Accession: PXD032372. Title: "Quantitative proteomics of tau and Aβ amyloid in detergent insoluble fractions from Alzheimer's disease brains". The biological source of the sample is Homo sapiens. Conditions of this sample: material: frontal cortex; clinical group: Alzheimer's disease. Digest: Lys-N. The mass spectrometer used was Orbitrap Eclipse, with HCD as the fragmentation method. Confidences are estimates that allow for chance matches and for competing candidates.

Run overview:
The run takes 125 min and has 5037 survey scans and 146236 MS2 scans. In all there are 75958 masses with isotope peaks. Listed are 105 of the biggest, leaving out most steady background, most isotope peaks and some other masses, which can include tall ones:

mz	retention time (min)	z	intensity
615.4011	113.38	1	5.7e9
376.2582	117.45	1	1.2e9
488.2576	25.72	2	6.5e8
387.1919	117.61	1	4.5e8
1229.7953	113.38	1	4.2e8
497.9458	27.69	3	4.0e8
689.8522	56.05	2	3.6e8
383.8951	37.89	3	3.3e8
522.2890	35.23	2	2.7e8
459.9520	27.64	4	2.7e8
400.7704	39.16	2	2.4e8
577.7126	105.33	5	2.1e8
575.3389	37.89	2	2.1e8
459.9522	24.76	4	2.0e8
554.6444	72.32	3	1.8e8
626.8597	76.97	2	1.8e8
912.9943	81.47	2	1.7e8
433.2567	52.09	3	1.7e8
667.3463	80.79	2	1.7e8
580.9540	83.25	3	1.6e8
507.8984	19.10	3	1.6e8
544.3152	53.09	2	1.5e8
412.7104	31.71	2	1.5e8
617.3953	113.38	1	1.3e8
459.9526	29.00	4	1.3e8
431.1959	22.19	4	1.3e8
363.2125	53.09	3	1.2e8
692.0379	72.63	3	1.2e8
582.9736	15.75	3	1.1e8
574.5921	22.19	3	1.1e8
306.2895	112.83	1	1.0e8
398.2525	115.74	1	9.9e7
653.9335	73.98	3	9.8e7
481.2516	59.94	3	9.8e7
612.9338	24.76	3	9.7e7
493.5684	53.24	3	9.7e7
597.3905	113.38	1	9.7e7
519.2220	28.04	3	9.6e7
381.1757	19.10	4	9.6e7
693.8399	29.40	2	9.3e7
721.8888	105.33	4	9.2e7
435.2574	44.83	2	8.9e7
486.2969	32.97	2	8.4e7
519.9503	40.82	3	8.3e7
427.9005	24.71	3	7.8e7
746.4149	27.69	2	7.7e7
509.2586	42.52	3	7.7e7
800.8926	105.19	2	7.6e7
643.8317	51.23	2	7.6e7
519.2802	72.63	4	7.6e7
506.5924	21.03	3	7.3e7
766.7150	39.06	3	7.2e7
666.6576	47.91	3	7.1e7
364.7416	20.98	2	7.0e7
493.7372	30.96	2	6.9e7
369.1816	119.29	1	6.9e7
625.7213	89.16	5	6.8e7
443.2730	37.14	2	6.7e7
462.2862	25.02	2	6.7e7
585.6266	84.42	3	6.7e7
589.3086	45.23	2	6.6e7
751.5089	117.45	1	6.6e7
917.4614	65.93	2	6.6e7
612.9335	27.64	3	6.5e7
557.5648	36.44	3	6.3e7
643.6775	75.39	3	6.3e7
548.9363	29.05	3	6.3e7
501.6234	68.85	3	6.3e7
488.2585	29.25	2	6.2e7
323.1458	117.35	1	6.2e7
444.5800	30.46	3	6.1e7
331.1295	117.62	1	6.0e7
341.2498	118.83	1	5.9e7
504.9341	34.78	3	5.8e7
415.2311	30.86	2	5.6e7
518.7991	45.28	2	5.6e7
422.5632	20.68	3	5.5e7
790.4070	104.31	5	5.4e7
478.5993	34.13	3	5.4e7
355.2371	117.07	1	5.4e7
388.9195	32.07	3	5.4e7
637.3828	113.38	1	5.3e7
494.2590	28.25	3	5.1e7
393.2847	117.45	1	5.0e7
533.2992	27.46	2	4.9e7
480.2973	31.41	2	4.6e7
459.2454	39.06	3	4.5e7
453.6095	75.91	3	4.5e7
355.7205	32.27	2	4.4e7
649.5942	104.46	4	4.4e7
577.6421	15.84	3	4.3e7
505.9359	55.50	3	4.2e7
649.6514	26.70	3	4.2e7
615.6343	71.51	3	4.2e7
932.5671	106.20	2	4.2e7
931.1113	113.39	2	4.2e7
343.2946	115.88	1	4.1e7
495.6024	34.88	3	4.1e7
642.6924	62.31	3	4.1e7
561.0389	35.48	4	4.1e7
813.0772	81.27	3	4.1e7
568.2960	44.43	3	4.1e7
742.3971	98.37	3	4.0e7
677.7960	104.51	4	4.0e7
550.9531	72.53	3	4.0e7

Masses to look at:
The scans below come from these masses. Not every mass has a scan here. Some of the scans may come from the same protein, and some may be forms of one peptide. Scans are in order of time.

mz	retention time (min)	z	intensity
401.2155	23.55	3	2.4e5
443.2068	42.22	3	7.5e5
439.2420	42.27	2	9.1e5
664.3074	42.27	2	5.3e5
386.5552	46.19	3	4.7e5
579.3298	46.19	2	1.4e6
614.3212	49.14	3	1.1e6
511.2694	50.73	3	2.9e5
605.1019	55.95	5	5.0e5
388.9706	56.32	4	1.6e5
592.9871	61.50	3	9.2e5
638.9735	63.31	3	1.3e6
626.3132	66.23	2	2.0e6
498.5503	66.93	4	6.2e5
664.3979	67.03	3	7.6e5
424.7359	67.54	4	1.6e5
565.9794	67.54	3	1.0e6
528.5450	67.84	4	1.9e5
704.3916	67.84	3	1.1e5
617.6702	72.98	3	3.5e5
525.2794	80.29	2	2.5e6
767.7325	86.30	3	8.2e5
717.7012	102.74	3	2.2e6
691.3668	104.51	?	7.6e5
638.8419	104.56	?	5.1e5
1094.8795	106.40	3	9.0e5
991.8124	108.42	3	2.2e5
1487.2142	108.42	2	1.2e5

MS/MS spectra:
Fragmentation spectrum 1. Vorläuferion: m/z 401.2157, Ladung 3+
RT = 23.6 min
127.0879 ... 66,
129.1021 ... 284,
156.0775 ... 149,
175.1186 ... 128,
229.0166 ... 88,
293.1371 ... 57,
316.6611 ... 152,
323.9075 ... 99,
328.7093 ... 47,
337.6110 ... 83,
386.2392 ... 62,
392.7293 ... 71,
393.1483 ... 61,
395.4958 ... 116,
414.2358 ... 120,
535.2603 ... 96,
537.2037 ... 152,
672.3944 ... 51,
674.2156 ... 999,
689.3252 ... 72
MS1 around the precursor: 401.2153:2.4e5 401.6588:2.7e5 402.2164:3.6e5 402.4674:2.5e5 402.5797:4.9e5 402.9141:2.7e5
Sequences that fit:
1. KEGVVGPELHH - almost certain, 99%
Source protein: Plectin (PLEC, Q15149)
Assigned peaks: 156.0775 is y1, 293.1371 is y2, 316.6611 is y5++, 386.2392 is a4, 414.2358 is b4, 535.2603 is y4, 689.3252 is y6

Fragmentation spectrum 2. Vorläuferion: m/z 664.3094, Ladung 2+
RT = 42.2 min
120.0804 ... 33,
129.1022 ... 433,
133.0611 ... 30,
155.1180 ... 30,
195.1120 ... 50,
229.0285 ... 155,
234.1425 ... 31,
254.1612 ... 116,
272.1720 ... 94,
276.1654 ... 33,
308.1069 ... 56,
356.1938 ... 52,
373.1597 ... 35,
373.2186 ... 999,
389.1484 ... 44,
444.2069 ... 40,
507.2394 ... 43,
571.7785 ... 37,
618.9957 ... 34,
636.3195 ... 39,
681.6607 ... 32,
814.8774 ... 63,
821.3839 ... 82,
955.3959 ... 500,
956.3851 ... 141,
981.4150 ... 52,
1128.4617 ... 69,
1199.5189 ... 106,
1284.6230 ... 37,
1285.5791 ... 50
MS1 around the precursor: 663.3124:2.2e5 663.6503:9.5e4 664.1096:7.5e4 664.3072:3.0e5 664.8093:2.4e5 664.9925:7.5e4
Sequences that fit:
1. KAFC[Carbamidomethyl]GFEDPRT - almost certain, 99%
Source protein: Plectin (PLEC, Q15149)
Assigned peaks: 120.0804 is Imm-F, 254.1612 is internal-PR, 276.1654 is y2, 308.1069 is internal-FC[Carbamidomethyl], 356.1938 is y3-NH3, 373.2186 is y3, 507.2394 is b4, 821.3839 is y7, 955.3959 is b8, 981.4150 is y8, 1128.4617 is y9, 1199.5189 is y10

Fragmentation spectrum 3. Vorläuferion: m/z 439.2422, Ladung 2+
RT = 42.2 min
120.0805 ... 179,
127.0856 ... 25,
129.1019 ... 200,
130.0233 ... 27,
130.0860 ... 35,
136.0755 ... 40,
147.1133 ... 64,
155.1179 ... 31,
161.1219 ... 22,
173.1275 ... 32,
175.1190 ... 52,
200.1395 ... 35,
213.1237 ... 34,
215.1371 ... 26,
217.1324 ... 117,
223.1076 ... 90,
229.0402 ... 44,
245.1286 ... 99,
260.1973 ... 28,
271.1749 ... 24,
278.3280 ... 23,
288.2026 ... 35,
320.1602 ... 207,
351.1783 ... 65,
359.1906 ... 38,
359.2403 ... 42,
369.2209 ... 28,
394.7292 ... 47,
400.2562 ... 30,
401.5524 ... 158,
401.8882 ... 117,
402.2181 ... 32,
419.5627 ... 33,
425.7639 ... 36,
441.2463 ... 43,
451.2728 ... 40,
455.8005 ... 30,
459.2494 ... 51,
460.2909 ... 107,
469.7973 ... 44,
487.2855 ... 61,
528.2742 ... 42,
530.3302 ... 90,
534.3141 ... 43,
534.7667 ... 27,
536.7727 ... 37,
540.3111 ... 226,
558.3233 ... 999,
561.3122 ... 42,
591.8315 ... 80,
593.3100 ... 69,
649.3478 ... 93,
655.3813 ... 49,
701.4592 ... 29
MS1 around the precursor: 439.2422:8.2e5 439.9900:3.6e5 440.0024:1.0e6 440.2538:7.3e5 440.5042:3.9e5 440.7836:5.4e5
Sequences that fit:
1. KATVSAPFG - almost certain, 99%
Source protein: Plectin (PLEC, Q15149)
Assigned peaks: 120.0805 is Imm-F, 200.1395 is b2, 217.1324 is internal-PF-CO, 223.1076 is y2, 245.1286 is internal-PF, 320.1602 is y3, 359.1906 is internal-ATVS, 400.2562 is b4, 487.2855 is b5, 530.3302 is a6, 540.3111 is b6-H2O, 558.3233 is b6, 655.3813 is b7

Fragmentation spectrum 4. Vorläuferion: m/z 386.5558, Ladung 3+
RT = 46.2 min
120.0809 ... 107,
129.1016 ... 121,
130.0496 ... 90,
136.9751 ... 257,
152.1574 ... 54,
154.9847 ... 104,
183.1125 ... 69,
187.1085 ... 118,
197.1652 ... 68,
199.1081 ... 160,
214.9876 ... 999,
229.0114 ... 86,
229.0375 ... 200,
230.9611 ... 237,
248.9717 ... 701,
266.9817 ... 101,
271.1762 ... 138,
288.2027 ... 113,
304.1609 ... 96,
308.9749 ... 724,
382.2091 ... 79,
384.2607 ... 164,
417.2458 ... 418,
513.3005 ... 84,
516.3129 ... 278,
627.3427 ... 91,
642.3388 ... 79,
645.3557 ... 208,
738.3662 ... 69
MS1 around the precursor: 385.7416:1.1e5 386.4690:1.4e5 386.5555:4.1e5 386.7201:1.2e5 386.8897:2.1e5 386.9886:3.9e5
Sequences that fit:
1. KAALEEVERL - almost certain, 99%
Source protein: Plectin (PLEC, Q15149)
Assigned peaks: 183.1125 is b2-NH3, 271.1762 is b3, 288.2027 is y2, 384.2607 is b4, 417.2458 is y3, 513.3005 is b5, 516.3129 is y4, 627.3427 is y5-H2O, 642.3388 is b6, 645.3557 is y5

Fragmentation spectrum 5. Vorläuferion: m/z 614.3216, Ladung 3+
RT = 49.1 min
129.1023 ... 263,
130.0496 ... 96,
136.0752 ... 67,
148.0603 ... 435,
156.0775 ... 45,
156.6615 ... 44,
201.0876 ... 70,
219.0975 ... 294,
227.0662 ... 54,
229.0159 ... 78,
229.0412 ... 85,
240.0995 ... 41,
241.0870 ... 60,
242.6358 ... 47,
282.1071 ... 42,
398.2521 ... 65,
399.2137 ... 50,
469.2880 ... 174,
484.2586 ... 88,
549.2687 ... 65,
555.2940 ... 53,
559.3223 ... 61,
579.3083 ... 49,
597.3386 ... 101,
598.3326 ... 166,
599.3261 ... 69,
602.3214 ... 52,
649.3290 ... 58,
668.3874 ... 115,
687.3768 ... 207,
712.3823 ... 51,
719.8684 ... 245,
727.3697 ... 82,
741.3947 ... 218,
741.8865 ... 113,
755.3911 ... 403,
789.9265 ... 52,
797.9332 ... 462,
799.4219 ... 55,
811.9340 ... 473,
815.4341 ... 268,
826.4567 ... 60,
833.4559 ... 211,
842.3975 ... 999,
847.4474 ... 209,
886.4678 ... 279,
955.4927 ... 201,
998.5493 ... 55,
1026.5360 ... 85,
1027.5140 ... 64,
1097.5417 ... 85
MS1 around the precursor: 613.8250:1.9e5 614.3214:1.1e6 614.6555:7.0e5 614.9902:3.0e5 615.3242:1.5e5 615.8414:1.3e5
Sequences that fit:
1. RQLAEEDLAQQRALAE - almost certain, 99%
Source protein: Plectin (PLEC, Q15149)
Assigned peaks: 130.0496 is y1-H2O, 148.0603 is y1, 201.0876 is y2-H2O, 219.0975 is y2, 398.2521 is b3, 399.2137 is y7-H2O++, 469.2880 is b4, 484.2586 is internal-AQQR, 559.3223 is y5, 598.3326 is b5, 687.3768 is y6, 719.8684 is b12++, 727.3697 is b6, 755.3911 is b13++, 811.9340 is b14++, 815.4341 is y7, 842.3975 is b7, 847.4474 is b15++, 886.4678 is y8, 955.4927 is b8, 1026.5360 is b9, 1097.5417 is y10-NH3

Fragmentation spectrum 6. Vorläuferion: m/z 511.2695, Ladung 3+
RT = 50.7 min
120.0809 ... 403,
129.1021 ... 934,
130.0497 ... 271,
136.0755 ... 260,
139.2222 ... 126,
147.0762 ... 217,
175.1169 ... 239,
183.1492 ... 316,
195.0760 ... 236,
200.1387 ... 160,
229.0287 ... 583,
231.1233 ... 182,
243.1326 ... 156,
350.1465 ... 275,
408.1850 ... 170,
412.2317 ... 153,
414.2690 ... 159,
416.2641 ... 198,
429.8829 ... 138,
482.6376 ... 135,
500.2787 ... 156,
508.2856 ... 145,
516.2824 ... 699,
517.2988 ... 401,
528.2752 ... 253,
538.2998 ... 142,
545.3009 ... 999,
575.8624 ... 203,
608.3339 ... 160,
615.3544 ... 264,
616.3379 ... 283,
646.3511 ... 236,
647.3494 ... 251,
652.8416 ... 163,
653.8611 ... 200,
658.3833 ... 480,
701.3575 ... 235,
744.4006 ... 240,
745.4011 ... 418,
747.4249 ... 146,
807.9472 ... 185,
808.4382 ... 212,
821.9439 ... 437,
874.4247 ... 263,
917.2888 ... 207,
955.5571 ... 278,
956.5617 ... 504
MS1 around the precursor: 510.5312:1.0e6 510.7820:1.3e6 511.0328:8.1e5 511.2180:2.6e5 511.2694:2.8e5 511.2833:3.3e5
Sequences that fit:
1. KATISDEEIERQL - almost certain, 99%
Source protein: Charged multivesicular body protein 2b (CHMP2B, Q9UQN3)
Assigned peaks: 200.1387 is b2, 243.1326 is y2-NH3, 414.2690 is b4, 416.2641 is y3, 528.2752 is y4-NH3, 545.3009 is y4, 616.3379 is b6, 658.3833 is y5, 874.4247 is b8

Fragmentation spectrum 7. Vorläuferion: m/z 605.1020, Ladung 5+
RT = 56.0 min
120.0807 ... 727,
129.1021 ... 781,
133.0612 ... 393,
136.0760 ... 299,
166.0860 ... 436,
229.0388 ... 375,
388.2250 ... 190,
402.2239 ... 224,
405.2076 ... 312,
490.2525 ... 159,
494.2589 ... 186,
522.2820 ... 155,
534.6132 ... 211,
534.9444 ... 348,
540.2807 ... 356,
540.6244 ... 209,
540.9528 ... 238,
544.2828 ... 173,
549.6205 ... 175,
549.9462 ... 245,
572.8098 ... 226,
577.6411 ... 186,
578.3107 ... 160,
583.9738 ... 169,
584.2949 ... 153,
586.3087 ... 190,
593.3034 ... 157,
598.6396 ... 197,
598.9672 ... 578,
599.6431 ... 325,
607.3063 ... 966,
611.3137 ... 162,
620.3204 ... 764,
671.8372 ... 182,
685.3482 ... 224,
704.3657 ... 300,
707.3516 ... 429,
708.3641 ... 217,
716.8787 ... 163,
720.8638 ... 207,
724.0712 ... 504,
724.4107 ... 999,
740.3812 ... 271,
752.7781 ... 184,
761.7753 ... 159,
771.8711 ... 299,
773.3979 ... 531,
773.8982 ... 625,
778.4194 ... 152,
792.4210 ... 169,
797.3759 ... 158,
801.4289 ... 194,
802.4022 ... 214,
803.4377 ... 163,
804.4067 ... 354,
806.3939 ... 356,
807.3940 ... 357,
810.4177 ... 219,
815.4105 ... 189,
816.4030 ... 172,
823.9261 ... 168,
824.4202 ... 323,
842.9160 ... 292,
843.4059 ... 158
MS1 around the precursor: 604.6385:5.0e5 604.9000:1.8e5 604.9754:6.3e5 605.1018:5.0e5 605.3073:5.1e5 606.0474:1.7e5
Sequences that fit:
1. KTLPN[Deamidated]GRDALDGPAAEAEPEHSFDGLRR via the M+1 peak - highly likely, 90%
Source protein: Plectin (PLEC, Q15149)
Assigned peaks: 120.0807 is Imm-F, 405.2076 is y10+++, 494.2589 is y8++, 607.3063 is y10++, 611.3137 is b12-H2O++, 620.3204 is b12++, 671.8372 is y11++, 704.3657 is b14++, 707.3516 is y12++, 771.8711 is y13++, 804.4067 is b16++, 807.3940 is y14++, 842.9160 is y15++

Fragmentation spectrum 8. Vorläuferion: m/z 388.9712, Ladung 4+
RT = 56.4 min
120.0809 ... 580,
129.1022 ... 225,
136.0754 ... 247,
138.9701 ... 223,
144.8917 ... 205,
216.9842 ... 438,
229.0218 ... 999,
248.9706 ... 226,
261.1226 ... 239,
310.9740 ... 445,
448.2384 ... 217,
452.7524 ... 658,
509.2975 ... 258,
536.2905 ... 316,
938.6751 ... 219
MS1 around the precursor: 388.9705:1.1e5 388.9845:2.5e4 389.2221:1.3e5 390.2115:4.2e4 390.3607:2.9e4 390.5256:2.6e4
Sequences that fit:
1. KPYFLEAYRPIR - about even, 60%
Source protein: Transitional endoplasmic reticulum ATPase (VCP, P55072), if the peptide is right
Assigned peaks: 120.0809 is Imm-F, 136.0754 is Imm-Y, 452.7524 is y7++, 509.2975 is y8++, 536.2905 is b4

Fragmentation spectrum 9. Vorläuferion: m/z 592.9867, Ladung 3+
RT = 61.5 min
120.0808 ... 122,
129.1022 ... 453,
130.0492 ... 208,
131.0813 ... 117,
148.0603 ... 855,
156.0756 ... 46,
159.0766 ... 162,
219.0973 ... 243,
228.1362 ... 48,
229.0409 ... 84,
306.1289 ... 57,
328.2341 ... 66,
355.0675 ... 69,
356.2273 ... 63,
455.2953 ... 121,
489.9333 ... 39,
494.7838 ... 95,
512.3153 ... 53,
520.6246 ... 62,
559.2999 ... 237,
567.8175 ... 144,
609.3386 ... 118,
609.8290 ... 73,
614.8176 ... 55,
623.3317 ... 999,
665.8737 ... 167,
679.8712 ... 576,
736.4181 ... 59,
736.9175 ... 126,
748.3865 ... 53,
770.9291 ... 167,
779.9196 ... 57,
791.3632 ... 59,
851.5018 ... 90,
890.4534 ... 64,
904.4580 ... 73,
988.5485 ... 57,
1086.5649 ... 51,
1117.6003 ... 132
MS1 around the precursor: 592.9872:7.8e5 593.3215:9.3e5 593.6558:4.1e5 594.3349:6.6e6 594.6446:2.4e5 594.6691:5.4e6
Sequences that fit:
1. KAGVVGPELHEQLLSAE - almost certain, 99%
Source protein: Plectin (PLEC, Q15149)
Assigned peaks: 120.0808 is b3-H2O++, 130.0492 is y1-H2O, 131.0813 is internal-SA-CO, 148.0603 is y1, 159.0766 is internal-SA, 219.0973 is y2, 306.1289 is y3, 328.2341 is a4, 356.2273 is b4, 455.2953 is b5, 494.7838 is b10++, 512.3153 is b6, 559.2999 is b11++, 614.8176 is b12-NH3++, 623.3317 is b12++, 679.8712 is b13++, 736.4181 is b14++, 770.9291 is b15-H2O++, 779.9196 is b15++, 851.5018 is b9, 988.5485 is b10, 1117.6003 is b11

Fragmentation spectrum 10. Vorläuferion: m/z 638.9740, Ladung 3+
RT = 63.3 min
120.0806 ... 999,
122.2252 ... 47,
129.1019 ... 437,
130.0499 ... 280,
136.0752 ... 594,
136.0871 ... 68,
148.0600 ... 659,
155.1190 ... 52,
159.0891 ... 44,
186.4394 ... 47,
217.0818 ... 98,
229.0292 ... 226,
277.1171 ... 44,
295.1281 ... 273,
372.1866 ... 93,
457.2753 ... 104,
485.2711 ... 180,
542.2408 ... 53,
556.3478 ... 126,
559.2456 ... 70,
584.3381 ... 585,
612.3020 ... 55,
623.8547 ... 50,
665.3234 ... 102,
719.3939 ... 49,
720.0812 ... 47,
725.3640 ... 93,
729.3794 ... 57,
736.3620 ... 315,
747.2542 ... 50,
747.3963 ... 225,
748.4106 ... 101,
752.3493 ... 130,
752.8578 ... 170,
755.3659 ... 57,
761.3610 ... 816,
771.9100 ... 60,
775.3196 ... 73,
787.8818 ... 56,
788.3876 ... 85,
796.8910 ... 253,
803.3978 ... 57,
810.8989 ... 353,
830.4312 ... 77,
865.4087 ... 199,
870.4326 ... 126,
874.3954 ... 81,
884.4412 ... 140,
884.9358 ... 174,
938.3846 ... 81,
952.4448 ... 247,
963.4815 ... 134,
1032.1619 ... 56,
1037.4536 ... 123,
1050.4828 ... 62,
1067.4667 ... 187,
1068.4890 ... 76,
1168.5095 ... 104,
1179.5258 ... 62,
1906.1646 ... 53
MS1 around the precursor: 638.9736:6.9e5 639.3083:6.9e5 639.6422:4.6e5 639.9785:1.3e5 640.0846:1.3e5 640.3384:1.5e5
Sequences that fit:
1. KGGELVYTDSEARDVFE - almost certain, 99%
Source protein: Plectin (PLEC, Q15149)
Assigned peaks: 120.0806 is Imm-F, 130.0499 is y1-H2O, 136.0752 is Imm-Y, 148.0600 is y1, 217.0818 is internal-TD, 277.1171 is y2-H2O, 295.1281 is y2, 372.1866 is b4, 457.2753 is a5, 485.2711 is b5, 556.3478 is a6, 584.3381 is b6, 665.3234 is y5, 736.3620 is y6, 747.3963 is b7, 752.3493 is b14-H2O++, 752.8578 is b14-H2O++ M+1, 761.3610 is b14++, 810.8989 is b15++, 830.4312 is b8-H2O, 865.4087 is y7, 952.4448 is y8, 963.4815 is b9, 1067.4667 is y9, 1168.5095 is y10

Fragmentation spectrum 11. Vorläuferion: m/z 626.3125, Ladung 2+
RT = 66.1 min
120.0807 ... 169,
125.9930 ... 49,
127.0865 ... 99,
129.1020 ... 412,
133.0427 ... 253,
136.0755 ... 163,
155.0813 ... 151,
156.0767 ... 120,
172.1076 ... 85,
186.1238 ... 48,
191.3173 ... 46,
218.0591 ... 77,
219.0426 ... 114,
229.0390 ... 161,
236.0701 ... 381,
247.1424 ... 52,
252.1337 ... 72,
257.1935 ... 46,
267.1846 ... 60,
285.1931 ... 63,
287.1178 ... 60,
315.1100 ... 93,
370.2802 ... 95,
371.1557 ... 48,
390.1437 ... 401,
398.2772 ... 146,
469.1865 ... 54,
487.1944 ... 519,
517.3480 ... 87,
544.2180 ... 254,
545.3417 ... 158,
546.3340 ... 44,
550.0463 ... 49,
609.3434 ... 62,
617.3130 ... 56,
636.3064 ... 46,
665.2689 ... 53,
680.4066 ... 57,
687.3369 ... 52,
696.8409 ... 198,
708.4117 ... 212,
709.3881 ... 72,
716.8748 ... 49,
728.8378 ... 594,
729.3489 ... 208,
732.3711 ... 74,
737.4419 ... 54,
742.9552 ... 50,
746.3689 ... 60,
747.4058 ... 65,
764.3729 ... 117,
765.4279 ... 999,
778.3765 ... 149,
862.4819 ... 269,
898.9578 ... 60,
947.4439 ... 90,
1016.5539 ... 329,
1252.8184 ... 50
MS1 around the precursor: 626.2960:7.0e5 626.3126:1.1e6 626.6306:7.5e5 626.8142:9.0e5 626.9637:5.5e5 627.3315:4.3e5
Sequences that fit:
1. KGVLFYGPPGC[Carbamidomethyl]G - almost certain, 99%
Source protein: Transitional endoplasmic reticulum ATPase (VCP, P55072)
Assigned peaks: 120.0807 is Imm-F, 127.0865 is internal-GP-CO, 133.0427 is Imm-C(cam), 136.0755 is Imm-Y, 155.0813 is internal-GP, 186.1238 is b2, 218.0591 is y2-H2O, 236.0701 is y2, 252.1337 is internal-GPP, 257.1935 is a3, 267.1846 is b3-H2O, 285.1931 is b3, 315.1100 is internal-PGC[Carbamidomethyl], 370.2802 is a4, 390.1437 is y4, 398.2772 is b4, 487.1944 is y5, 517.3480 is a5, 544.2180 is y6, 545.3417 is b5, 617.3130 is precursor-H2O++, 708.4117 is b6, 765.4279 is b7, 862.4819 is b8, 1016.5539 is b10

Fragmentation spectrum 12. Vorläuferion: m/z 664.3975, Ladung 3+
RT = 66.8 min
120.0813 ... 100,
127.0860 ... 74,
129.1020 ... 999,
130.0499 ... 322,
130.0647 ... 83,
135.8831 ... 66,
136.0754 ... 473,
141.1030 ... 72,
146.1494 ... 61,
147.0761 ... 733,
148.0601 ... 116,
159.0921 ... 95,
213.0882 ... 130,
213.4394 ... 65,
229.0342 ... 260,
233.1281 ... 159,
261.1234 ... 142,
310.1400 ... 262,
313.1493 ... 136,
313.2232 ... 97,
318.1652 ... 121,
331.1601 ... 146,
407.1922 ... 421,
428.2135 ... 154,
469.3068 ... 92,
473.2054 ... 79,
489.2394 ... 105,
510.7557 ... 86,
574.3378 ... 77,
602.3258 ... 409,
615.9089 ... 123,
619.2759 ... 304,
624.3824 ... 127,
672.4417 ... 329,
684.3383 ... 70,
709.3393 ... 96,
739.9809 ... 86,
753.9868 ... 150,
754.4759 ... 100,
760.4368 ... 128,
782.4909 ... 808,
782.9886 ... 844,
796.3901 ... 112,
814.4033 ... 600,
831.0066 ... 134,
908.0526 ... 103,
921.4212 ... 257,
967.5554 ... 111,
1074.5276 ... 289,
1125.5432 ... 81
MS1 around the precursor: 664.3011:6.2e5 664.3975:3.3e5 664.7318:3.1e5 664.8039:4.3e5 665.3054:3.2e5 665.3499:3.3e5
Sequences that fit:
1. KAIGVKPPRGILLYGPPGTG - highly likely, 90%
Source protein: Transitional endoplasmic reticulum ATPase (VCP, P55072)
Assigned peaks: 136.0754 is Imm-Y, 313.1493 is y4-H2O, 313.2232 is b3, 331.1601 is y4, 428.2135 is y5, 469.3068 is b5, 615.9089 is b12++, 672.4417 is b13++, 753.9868 is b14++, 782.4909 is b15++, 782.9886 is b15++ M+1, 831.0066 is b16++, 908.0526 is b18++

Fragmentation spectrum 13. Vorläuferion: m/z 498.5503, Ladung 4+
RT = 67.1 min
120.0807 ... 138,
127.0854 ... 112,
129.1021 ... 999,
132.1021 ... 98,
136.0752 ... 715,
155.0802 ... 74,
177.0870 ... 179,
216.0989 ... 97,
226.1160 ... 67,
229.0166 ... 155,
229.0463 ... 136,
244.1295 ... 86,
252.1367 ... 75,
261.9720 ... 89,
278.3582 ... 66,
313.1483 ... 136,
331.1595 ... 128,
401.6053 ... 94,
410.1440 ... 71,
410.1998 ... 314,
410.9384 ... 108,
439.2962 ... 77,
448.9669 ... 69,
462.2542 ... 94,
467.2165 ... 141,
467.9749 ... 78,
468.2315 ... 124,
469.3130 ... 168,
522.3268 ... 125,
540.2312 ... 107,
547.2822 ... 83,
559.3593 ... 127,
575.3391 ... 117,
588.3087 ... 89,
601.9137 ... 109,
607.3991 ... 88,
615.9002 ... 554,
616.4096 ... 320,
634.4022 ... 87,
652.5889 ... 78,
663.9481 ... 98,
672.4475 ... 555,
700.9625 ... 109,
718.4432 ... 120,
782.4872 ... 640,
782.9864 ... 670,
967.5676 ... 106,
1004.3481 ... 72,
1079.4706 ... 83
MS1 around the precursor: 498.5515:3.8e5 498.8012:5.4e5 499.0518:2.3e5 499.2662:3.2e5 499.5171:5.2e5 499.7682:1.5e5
Same neutral mass as scan 12, in a different charge state and at about the same time. Shared peaks include scan 12's b5, b12++, b13++, b15++ and y4.
Sequences that fit:
1. KAIGVKPPRGILLYGPPGTG - highly likely, 90%
Source protein: Transitional endoplasmic reticulum ATPase (VCP, P55072)
Assigned peaks: 127.0854 is internal-GP-CO, 136.0752 is Imm-Y, 155.0802 is internal-GP, 177.0870 is y2, 216.0989 is y3-H2O, 313.1483 is y4-H2O, 331.1595 is y4, 410.1998 is y5-H2O, 410.9384 is b12+++, 467.2165 is y6-H2O, 469.3130 is b5, 559.3593 is b11++, 607.3991 is b12-NH3++, 615.9002 is b12++, 634.4022 is internal-PPRGIL, 672.4475 is b13++, 782.4872 is b15++, 782.9864 is b15++ M+1

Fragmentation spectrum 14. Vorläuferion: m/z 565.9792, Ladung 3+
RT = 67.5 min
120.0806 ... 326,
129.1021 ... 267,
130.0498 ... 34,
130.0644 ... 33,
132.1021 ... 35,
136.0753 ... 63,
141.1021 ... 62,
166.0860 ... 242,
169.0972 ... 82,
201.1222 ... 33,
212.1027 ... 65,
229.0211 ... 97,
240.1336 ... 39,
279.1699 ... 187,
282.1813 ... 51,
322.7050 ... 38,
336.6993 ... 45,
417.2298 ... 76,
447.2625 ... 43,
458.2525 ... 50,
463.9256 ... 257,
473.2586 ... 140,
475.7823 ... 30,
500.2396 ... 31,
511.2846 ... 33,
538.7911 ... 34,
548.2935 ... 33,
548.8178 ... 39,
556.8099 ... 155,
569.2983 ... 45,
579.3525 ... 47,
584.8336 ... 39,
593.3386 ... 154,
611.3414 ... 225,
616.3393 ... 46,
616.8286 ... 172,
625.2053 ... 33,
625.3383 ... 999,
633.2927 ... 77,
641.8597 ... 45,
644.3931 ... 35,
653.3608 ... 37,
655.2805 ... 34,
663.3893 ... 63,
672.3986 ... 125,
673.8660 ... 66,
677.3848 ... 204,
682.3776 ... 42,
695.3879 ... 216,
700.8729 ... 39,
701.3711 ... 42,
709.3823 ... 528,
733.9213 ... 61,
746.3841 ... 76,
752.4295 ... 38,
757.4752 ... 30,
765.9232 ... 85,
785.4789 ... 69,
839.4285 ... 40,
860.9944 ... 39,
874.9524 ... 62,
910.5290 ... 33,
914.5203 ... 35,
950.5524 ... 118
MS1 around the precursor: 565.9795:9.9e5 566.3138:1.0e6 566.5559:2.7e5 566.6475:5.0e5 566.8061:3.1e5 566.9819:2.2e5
Sequences that fit:
1. KEM[Oxidation]VELPLRHPALF - almost certain, 99%
Source protein: Transitional endoplasmic reticulum ATPase (VCP, P55072)
Assigned peaks: 120.0806 is Imm-F, 141.1021 is internal-PA-CO, 166.0860 is y1, 169.0972 is internal-PA, 240.1336 is b2-H2O, 279.1699 is y2, 282.1813 is internal-PAL, 447.2625 is y4, 475.7823 is y8++, 548.2935 is b9-NH3++, 556.8099 is b9++, 616.3393 is b10-H2O++, 616.8286 is b10-NH3++, 625.3383 is b10++, 633.2927 is b5, 673.8660 is b11++, 682.3776 is b6-CH4SO, 700.8729 is b12-NH3++, 701.3711 is b12-NH3++ M+1, 709.3823 is b12++, 746.3841 is b6, 765.9232 is b13++, 950.5524 is y8

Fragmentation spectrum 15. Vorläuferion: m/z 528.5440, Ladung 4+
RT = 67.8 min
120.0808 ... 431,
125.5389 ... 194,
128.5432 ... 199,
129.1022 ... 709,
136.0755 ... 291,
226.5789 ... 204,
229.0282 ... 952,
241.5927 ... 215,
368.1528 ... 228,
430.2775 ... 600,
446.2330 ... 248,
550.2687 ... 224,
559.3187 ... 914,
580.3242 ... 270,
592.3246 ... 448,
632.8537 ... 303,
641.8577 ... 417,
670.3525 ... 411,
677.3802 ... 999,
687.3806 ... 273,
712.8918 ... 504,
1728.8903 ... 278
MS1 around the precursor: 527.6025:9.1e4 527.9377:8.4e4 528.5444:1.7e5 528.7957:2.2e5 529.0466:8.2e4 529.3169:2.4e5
Sequences that fit:
1. KQVAEEAARLSVAAQEAARL - highly likely, 90%
Source protein: Plectin (PLEC, Q15149)
Assigned peaks: 120.0808 is b2-H2O++, 430.2775 is y4, 559.3187 is y5, 592.3246 is b11++, 632.8537 is b12-H2O++, 641.8577 is b12++, 670.3525 is y6-NH3, 677.3802 is b13++, 687.3806 is y6, 712.8918 is b14++

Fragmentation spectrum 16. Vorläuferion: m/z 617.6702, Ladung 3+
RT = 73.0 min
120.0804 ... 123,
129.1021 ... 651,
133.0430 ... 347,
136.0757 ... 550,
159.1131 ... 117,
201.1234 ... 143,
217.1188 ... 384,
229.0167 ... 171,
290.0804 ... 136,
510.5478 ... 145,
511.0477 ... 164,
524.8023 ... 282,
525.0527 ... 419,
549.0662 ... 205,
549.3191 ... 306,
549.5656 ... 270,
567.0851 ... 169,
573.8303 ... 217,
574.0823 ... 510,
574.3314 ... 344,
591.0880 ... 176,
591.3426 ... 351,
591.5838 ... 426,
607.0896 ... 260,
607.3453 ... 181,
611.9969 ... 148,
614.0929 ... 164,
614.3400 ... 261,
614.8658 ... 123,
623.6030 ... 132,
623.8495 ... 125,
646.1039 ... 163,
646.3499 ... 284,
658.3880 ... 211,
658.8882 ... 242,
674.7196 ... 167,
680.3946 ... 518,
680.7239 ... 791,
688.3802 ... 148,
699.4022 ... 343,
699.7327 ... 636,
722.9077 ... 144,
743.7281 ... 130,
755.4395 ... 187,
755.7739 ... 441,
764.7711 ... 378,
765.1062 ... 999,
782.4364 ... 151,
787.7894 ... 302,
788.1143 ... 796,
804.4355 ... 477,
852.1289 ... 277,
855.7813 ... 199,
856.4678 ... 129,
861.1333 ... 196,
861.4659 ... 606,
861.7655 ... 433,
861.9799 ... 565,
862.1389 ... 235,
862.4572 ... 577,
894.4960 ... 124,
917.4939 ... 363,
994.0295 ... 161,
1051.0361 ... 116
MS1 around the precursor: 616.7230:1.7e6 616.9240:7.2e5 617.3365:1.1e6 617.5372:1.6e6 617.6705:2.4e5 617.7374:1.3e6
Sequences that fit:
1. KDYESASLTEVRALLR - highly likely, 90%
Source protein: Alpha-actinin-2 (ACTN2, P35609)
Assigned peaks: 136.0757 is Imm-Y, 611.9969 is precursor-NH3+++, 614.8658 is y11++, 658.3880 is y12++, 658.8882 is y12++ M+1, 722.9077 is y13++, 804.4355 is y14++

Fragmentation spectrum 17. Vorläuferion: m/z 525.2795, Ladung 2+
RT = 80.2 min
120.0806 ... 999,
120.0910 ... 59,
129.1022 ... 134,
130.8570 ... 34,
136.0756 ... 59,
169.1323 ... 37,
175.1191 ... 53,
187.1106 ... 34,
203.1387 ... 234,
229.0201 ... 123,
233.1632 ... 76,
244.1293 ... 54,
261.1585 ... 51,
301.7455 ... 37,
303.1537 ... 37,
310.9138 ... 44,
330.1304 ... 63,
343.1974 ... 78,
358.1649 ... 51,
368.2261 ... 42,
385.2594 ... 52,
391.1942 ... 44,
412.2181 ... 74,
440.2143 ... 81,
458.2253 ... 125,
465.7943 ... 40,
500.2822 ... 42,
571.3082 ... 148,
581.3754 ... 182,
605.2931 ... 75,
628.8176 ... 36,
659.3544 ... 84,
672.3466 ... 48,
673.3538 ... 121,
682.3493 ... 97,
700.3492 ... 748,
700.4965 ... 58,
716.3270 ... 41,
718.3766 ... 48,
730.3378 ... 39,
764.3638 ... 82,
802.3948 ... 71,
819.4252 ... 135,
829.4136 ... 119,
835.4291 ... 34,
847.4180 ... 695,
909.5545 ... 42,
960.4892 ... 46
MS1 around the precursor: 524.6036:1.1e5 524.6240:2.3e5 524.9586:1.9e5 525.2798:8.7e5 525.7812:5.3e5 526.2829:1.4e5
Sequences that fit:
1. KDVDLEFLA - almost certain, 99%
Source protein: Transitional endoplasmic reticulum ATPase (VCP, P55072)
Assigned peaks: 120.0806 is Imm-F, 203.1387 is y2, 233.1632 is internal-FL-CO, 244.1293 is b2, 261.1585 is internal-FL, 330.1304 is internal-DVD, 343.1974 is b3, 440.2143 is b4-H2O, 458.2253 is b4, 571.3082 is b5, 700.3492 is b6, 819.4252 is a7, 829.4136 is b7-H2O, 847.4180 is b7

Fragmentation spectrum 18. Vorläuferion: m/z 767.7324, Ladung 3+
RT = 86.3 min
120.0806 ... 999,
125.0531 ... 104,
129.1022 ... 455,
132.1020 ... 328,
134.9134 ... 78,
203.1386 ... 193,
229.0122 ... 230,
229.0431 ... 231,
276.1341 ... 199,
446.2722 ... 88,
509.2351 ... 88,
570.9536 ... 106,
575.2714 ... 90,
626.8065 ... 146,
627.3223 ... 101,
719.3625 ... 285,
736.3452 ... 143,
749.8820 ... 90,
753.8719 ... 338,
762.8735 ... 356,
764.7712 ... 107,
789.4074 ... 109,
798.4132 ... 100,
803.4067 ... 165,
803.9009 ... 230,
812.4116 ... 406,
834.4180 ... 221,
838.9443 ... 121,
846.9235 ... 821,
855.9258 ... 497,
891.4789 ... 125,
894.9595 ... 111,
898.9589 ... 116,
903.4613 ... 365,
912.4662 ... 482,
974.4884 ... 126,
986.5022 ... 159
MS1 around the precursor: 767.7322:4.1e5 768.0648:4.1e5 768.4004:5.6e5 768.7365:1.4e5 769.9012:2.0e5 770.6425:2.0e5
Sequences that fit:
1. KAVTGYRDPYTGQSVSLFQAL - highly likely, 90%
Source protein: Plectin (PLEC, Q15149)
Assigned peaks: 120.0806 is Imm-F, 132.1020 is y1, 203.1386 is y2, 276.1341 is internal-FQ, 719.3625 is b13++, 753.8719 is b14-H2O++, 762.8735 is b14++, 803.4067 is b15-H2O++, 803.9009 is b15-NH3++, 812.4116 is b15++, 846.9235 is b16-H2O++, 855.9258 is b16++, 891.4789 is b8, 903.4613 is b17-H2O++, 912.4662 is b17++

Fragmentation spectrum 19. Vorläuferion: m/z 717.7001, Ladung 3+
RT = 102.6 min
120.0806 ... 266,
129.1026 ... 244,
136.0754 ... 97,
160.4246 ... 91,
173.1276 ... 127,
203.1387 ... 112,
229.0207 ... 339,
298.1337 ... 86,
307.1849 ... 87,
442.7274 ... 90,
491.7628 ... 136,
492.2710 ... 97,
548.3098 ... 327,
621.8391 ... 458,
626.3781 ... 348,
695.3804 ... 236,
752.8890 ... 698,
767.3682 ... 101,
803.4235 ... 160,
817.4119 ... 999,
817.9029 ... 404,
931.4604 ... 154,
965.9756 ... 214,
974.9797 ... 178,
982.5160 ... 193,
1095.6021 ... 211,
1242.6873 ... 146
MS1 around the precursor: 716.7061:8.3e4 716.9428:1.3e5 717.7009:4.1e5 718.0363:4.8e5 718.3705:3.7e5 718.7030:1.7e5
Sequences that fit:
1. KARQAAPC[Carbamidomethyl]VLFFDELDSIA - almost certain, 99%
Source protein: Transitional endoplasmic reticulum ATPase (VCP, P55072)
Assigned peaks: 120.0806 is Imm-F, 203.1387 is y2, 491.7628 is b9++, 548.3098 is b10++, 621.8391 is b11++, 626.3781 is b6, 695.3804 is b12++, 752.8890 is b13++, 817.4119 is b14++, 931.4604 is b16++, 965.9756 is b17-H2O++, 974.9797 is b17++, 982.5160 is b9, 1095.6021 is b10, 1242.6873 is b11

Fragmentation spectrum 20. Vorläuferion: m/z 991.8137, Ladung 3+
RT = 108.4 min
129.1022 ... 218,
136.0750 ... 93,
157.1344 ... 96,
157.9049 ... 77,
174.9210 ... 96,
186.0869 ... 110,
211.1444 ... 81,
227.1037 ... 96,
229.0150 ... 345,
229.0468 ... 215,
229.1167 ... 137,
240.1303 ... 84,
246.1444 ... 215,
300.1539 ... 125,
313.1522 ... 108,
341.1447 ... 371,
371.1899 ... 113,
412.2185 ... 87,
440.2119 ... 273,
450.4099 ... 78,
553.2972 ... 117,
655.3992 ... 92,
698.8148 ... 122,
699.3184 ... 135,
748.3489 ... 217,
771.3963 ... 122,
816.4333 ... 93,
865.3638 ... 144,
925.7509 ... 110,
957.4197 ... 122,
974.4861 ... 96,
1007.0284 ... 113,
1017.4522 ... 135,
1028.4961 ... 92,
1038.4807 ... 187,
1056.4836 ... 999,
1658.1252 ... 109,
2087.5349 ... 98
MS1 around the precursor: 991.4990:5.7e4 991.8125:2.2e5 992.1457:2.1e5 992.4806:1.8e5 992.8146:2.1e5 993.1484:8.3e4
Sequences that fit:
1. KEPVGDDESVPENVLSFDDLTADALANL - about even, 60%
Source protein: Serine--tRNA ligase, cytoplasmic (SARS1, P49591), if the peptide is right
Assigned peaks: 229.1167 is y2-NH3, 246.1444 is y2, 300.1539 is y3-NH3, 341.1447 is internal-PEN, 371.1899 is internal-ADAL, 440.2119 is internal-VPEN, 553.2972 is internal-PENVL, 698.8148 is b13++, 699.3184 is b13++ M+1, 748.3489 is b14++, 957.4197 is b9, 1028.4961 is a10, 1038.4807 is b10-H2O, 1056.4836 is b10

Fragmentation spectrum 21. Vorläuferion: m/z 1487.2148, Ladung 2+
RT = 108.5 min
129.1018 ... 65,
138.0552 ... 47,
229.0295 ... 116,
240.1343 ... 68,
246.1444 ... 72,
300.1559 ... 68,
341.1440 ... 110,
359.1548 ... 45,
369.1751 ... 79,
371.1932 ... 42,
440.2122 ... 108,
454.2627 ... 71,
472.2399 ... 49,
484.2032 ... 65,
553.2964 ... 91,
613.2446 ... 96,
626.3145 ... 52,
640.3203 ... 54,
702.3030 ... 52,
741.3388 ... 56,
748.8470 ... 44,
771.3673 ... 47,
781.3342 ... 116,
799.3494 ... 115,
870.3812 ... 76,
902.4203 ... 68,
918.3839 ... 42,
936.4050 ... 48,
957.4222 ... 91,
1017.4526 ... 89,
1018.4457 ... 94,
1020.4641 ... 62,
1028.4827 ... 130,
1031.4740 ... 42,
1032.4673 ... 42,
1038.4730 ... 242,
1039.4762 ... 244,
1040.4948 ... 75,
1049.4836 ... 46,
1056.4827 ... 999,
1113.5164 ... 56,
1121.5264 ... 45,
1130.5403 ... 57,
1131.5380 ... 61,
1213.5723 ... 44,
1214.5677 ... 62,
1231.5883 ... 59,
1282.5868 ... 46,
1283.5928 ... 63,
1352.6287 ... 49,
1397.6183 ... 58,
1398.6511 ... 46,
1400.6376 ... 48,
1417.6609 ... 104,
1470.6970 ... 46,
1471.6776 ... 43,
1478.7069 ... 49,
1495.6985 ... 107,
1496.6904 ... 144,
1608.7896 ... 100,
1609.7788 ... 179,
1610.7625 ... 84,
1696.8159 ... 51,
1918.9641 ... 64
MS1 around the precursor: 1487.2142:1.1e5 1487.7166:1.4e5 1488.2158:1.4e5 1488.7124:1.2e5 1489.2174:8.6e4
Sequences that fit:
1. KEPVGDDESVPENVLSFDDLTADALANL - highly likely, 90%
Source protein: Serine--tRNA ligase, cytoplasmic (SARS1, P49591)
Assigned peaks: 240.1343 is b2-H2O, 246.1444 is y2, 300.1559 is y3-NH3, 341.1440 is internal-PEN, 359.1548 is internal-TADA, 369.1751 is internal-PVGD, 371.1932 is internal-ADAL, 440.2122 is internal-VPEN, 454.2627 is b4, 484.2032 is internal-PVGDD, 553.2964 is internal-PENVL, 613.2446 is internal-PVGDDE, 626.3145 is b6, 741.3388 is b7, 870.3812 is b8, 957.4222 is b9, 1028.4827 is a10, 1038.4730 is b10-H2O, 1039.4762 is b10-NH3, 1056.4827 is b10, 1131.5380 is y11, 1282.5868 is b12, 1283.5928 is b12 M+1, 1478.7069 is precursor-NH3++, 1495.6985 is b14, 1496.6904 is b14 M+1, 1608.7896 is b15

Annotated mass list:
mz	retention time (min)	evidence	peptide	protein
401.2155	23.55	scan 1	KEGVVGPELHH	PLEC
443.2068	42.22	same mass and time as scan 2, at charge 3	KAFC[Carbamidomethyl]GFEDPRT	PLEC
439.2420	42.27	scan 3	KATVSAPFG	PLEC
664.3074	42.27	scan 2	KAFC[Carbamidomethyl]GFEDPRT	PLEC
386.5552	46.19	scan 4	KAALEEVERL	PLEC
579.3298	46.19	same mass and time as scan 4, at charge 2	KAALEEVERL	PLEC
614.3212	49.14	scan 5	RQLAEEDLAQQRALAE	PLEC
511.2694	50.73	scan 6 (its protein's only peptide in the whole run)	KATISDEEIERQL	CHMP2B (rests on one peptide)
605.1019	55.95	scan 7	KTLPN[Deamidated]GRDALDGPAAEAEPEHSFDGLRR via the M+1 peak	PLEC
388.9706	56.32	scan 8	KPYFLEAYRPIR (uncertain)	VCP, if the peptide is right
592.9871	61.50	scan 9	KAGVVGPELHEQLLSAE	PLEC
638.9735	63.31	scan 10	KGGELVYTDSEARDVFE	PLEC
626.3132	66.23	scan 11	KGVLFYGPPGC[Carbamidomethyl]G	VCP
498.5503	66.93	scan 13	KAIGVKPPRGILLYGPPGTG	VCP
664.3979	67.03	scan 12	KAIGVKPPRGILLYGPPGTG	VCP
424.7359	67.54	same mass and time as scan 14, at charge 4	KEM[Oxidation]VELPLRHPALF	VCP
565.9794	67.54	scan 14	KEM[Oxidation]VELPLRHPALF	VCP
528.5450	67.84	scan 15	KQVAEEAARLSVAAQEAARL	PLEC
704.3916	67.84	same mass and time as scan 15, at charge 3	KQVAEEAARLSVAAQEAARL	PLEC
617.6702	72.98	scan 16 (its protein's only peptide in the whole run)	KDYESASLTEVRALLR	ACTN2 (rests on one peptide)
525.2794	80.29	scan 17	KDVDLEFLA	VCP
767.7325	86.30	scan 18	KAVTGYRDPYTGQSVSLFQAL	PLEC
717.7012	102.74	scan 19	KARQAAPC[Carbamidomethyl]VLFFDELDSIA	VCP
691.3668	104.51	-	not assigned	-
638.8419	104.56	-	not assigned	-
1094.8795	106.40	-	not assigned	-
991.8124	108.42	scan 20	KEPVGDDESVPENVLSFDDLTADALANL (uncertain)	SARS1, if the peptide is right
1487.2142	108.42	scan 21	KEPVGDDESVPENVLSFDDLTADALANL	SARS1

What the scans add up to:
- Scans 1, 2, 3, 4, 5, 7, 9, 10, 15 and 18: 10 peptides of Plectin (PLEC, Q15149). These scans cover residues 2142-2151, 2411-2446, 2761-2788, 2892-2902, 3027-3052, 3237-3257, 3551-3567 and 4491-4501 of its 4684 residues.
- Scans 11, 12, 13, 14, 17 and 19: 5 peptides of Transitional endoplasmic reticulum ATPase (VCP, P55072). These scans cover residues 217-250, 512-523, 565-583 and 668-676 of its 806 residues. Scan 8 may belong here too.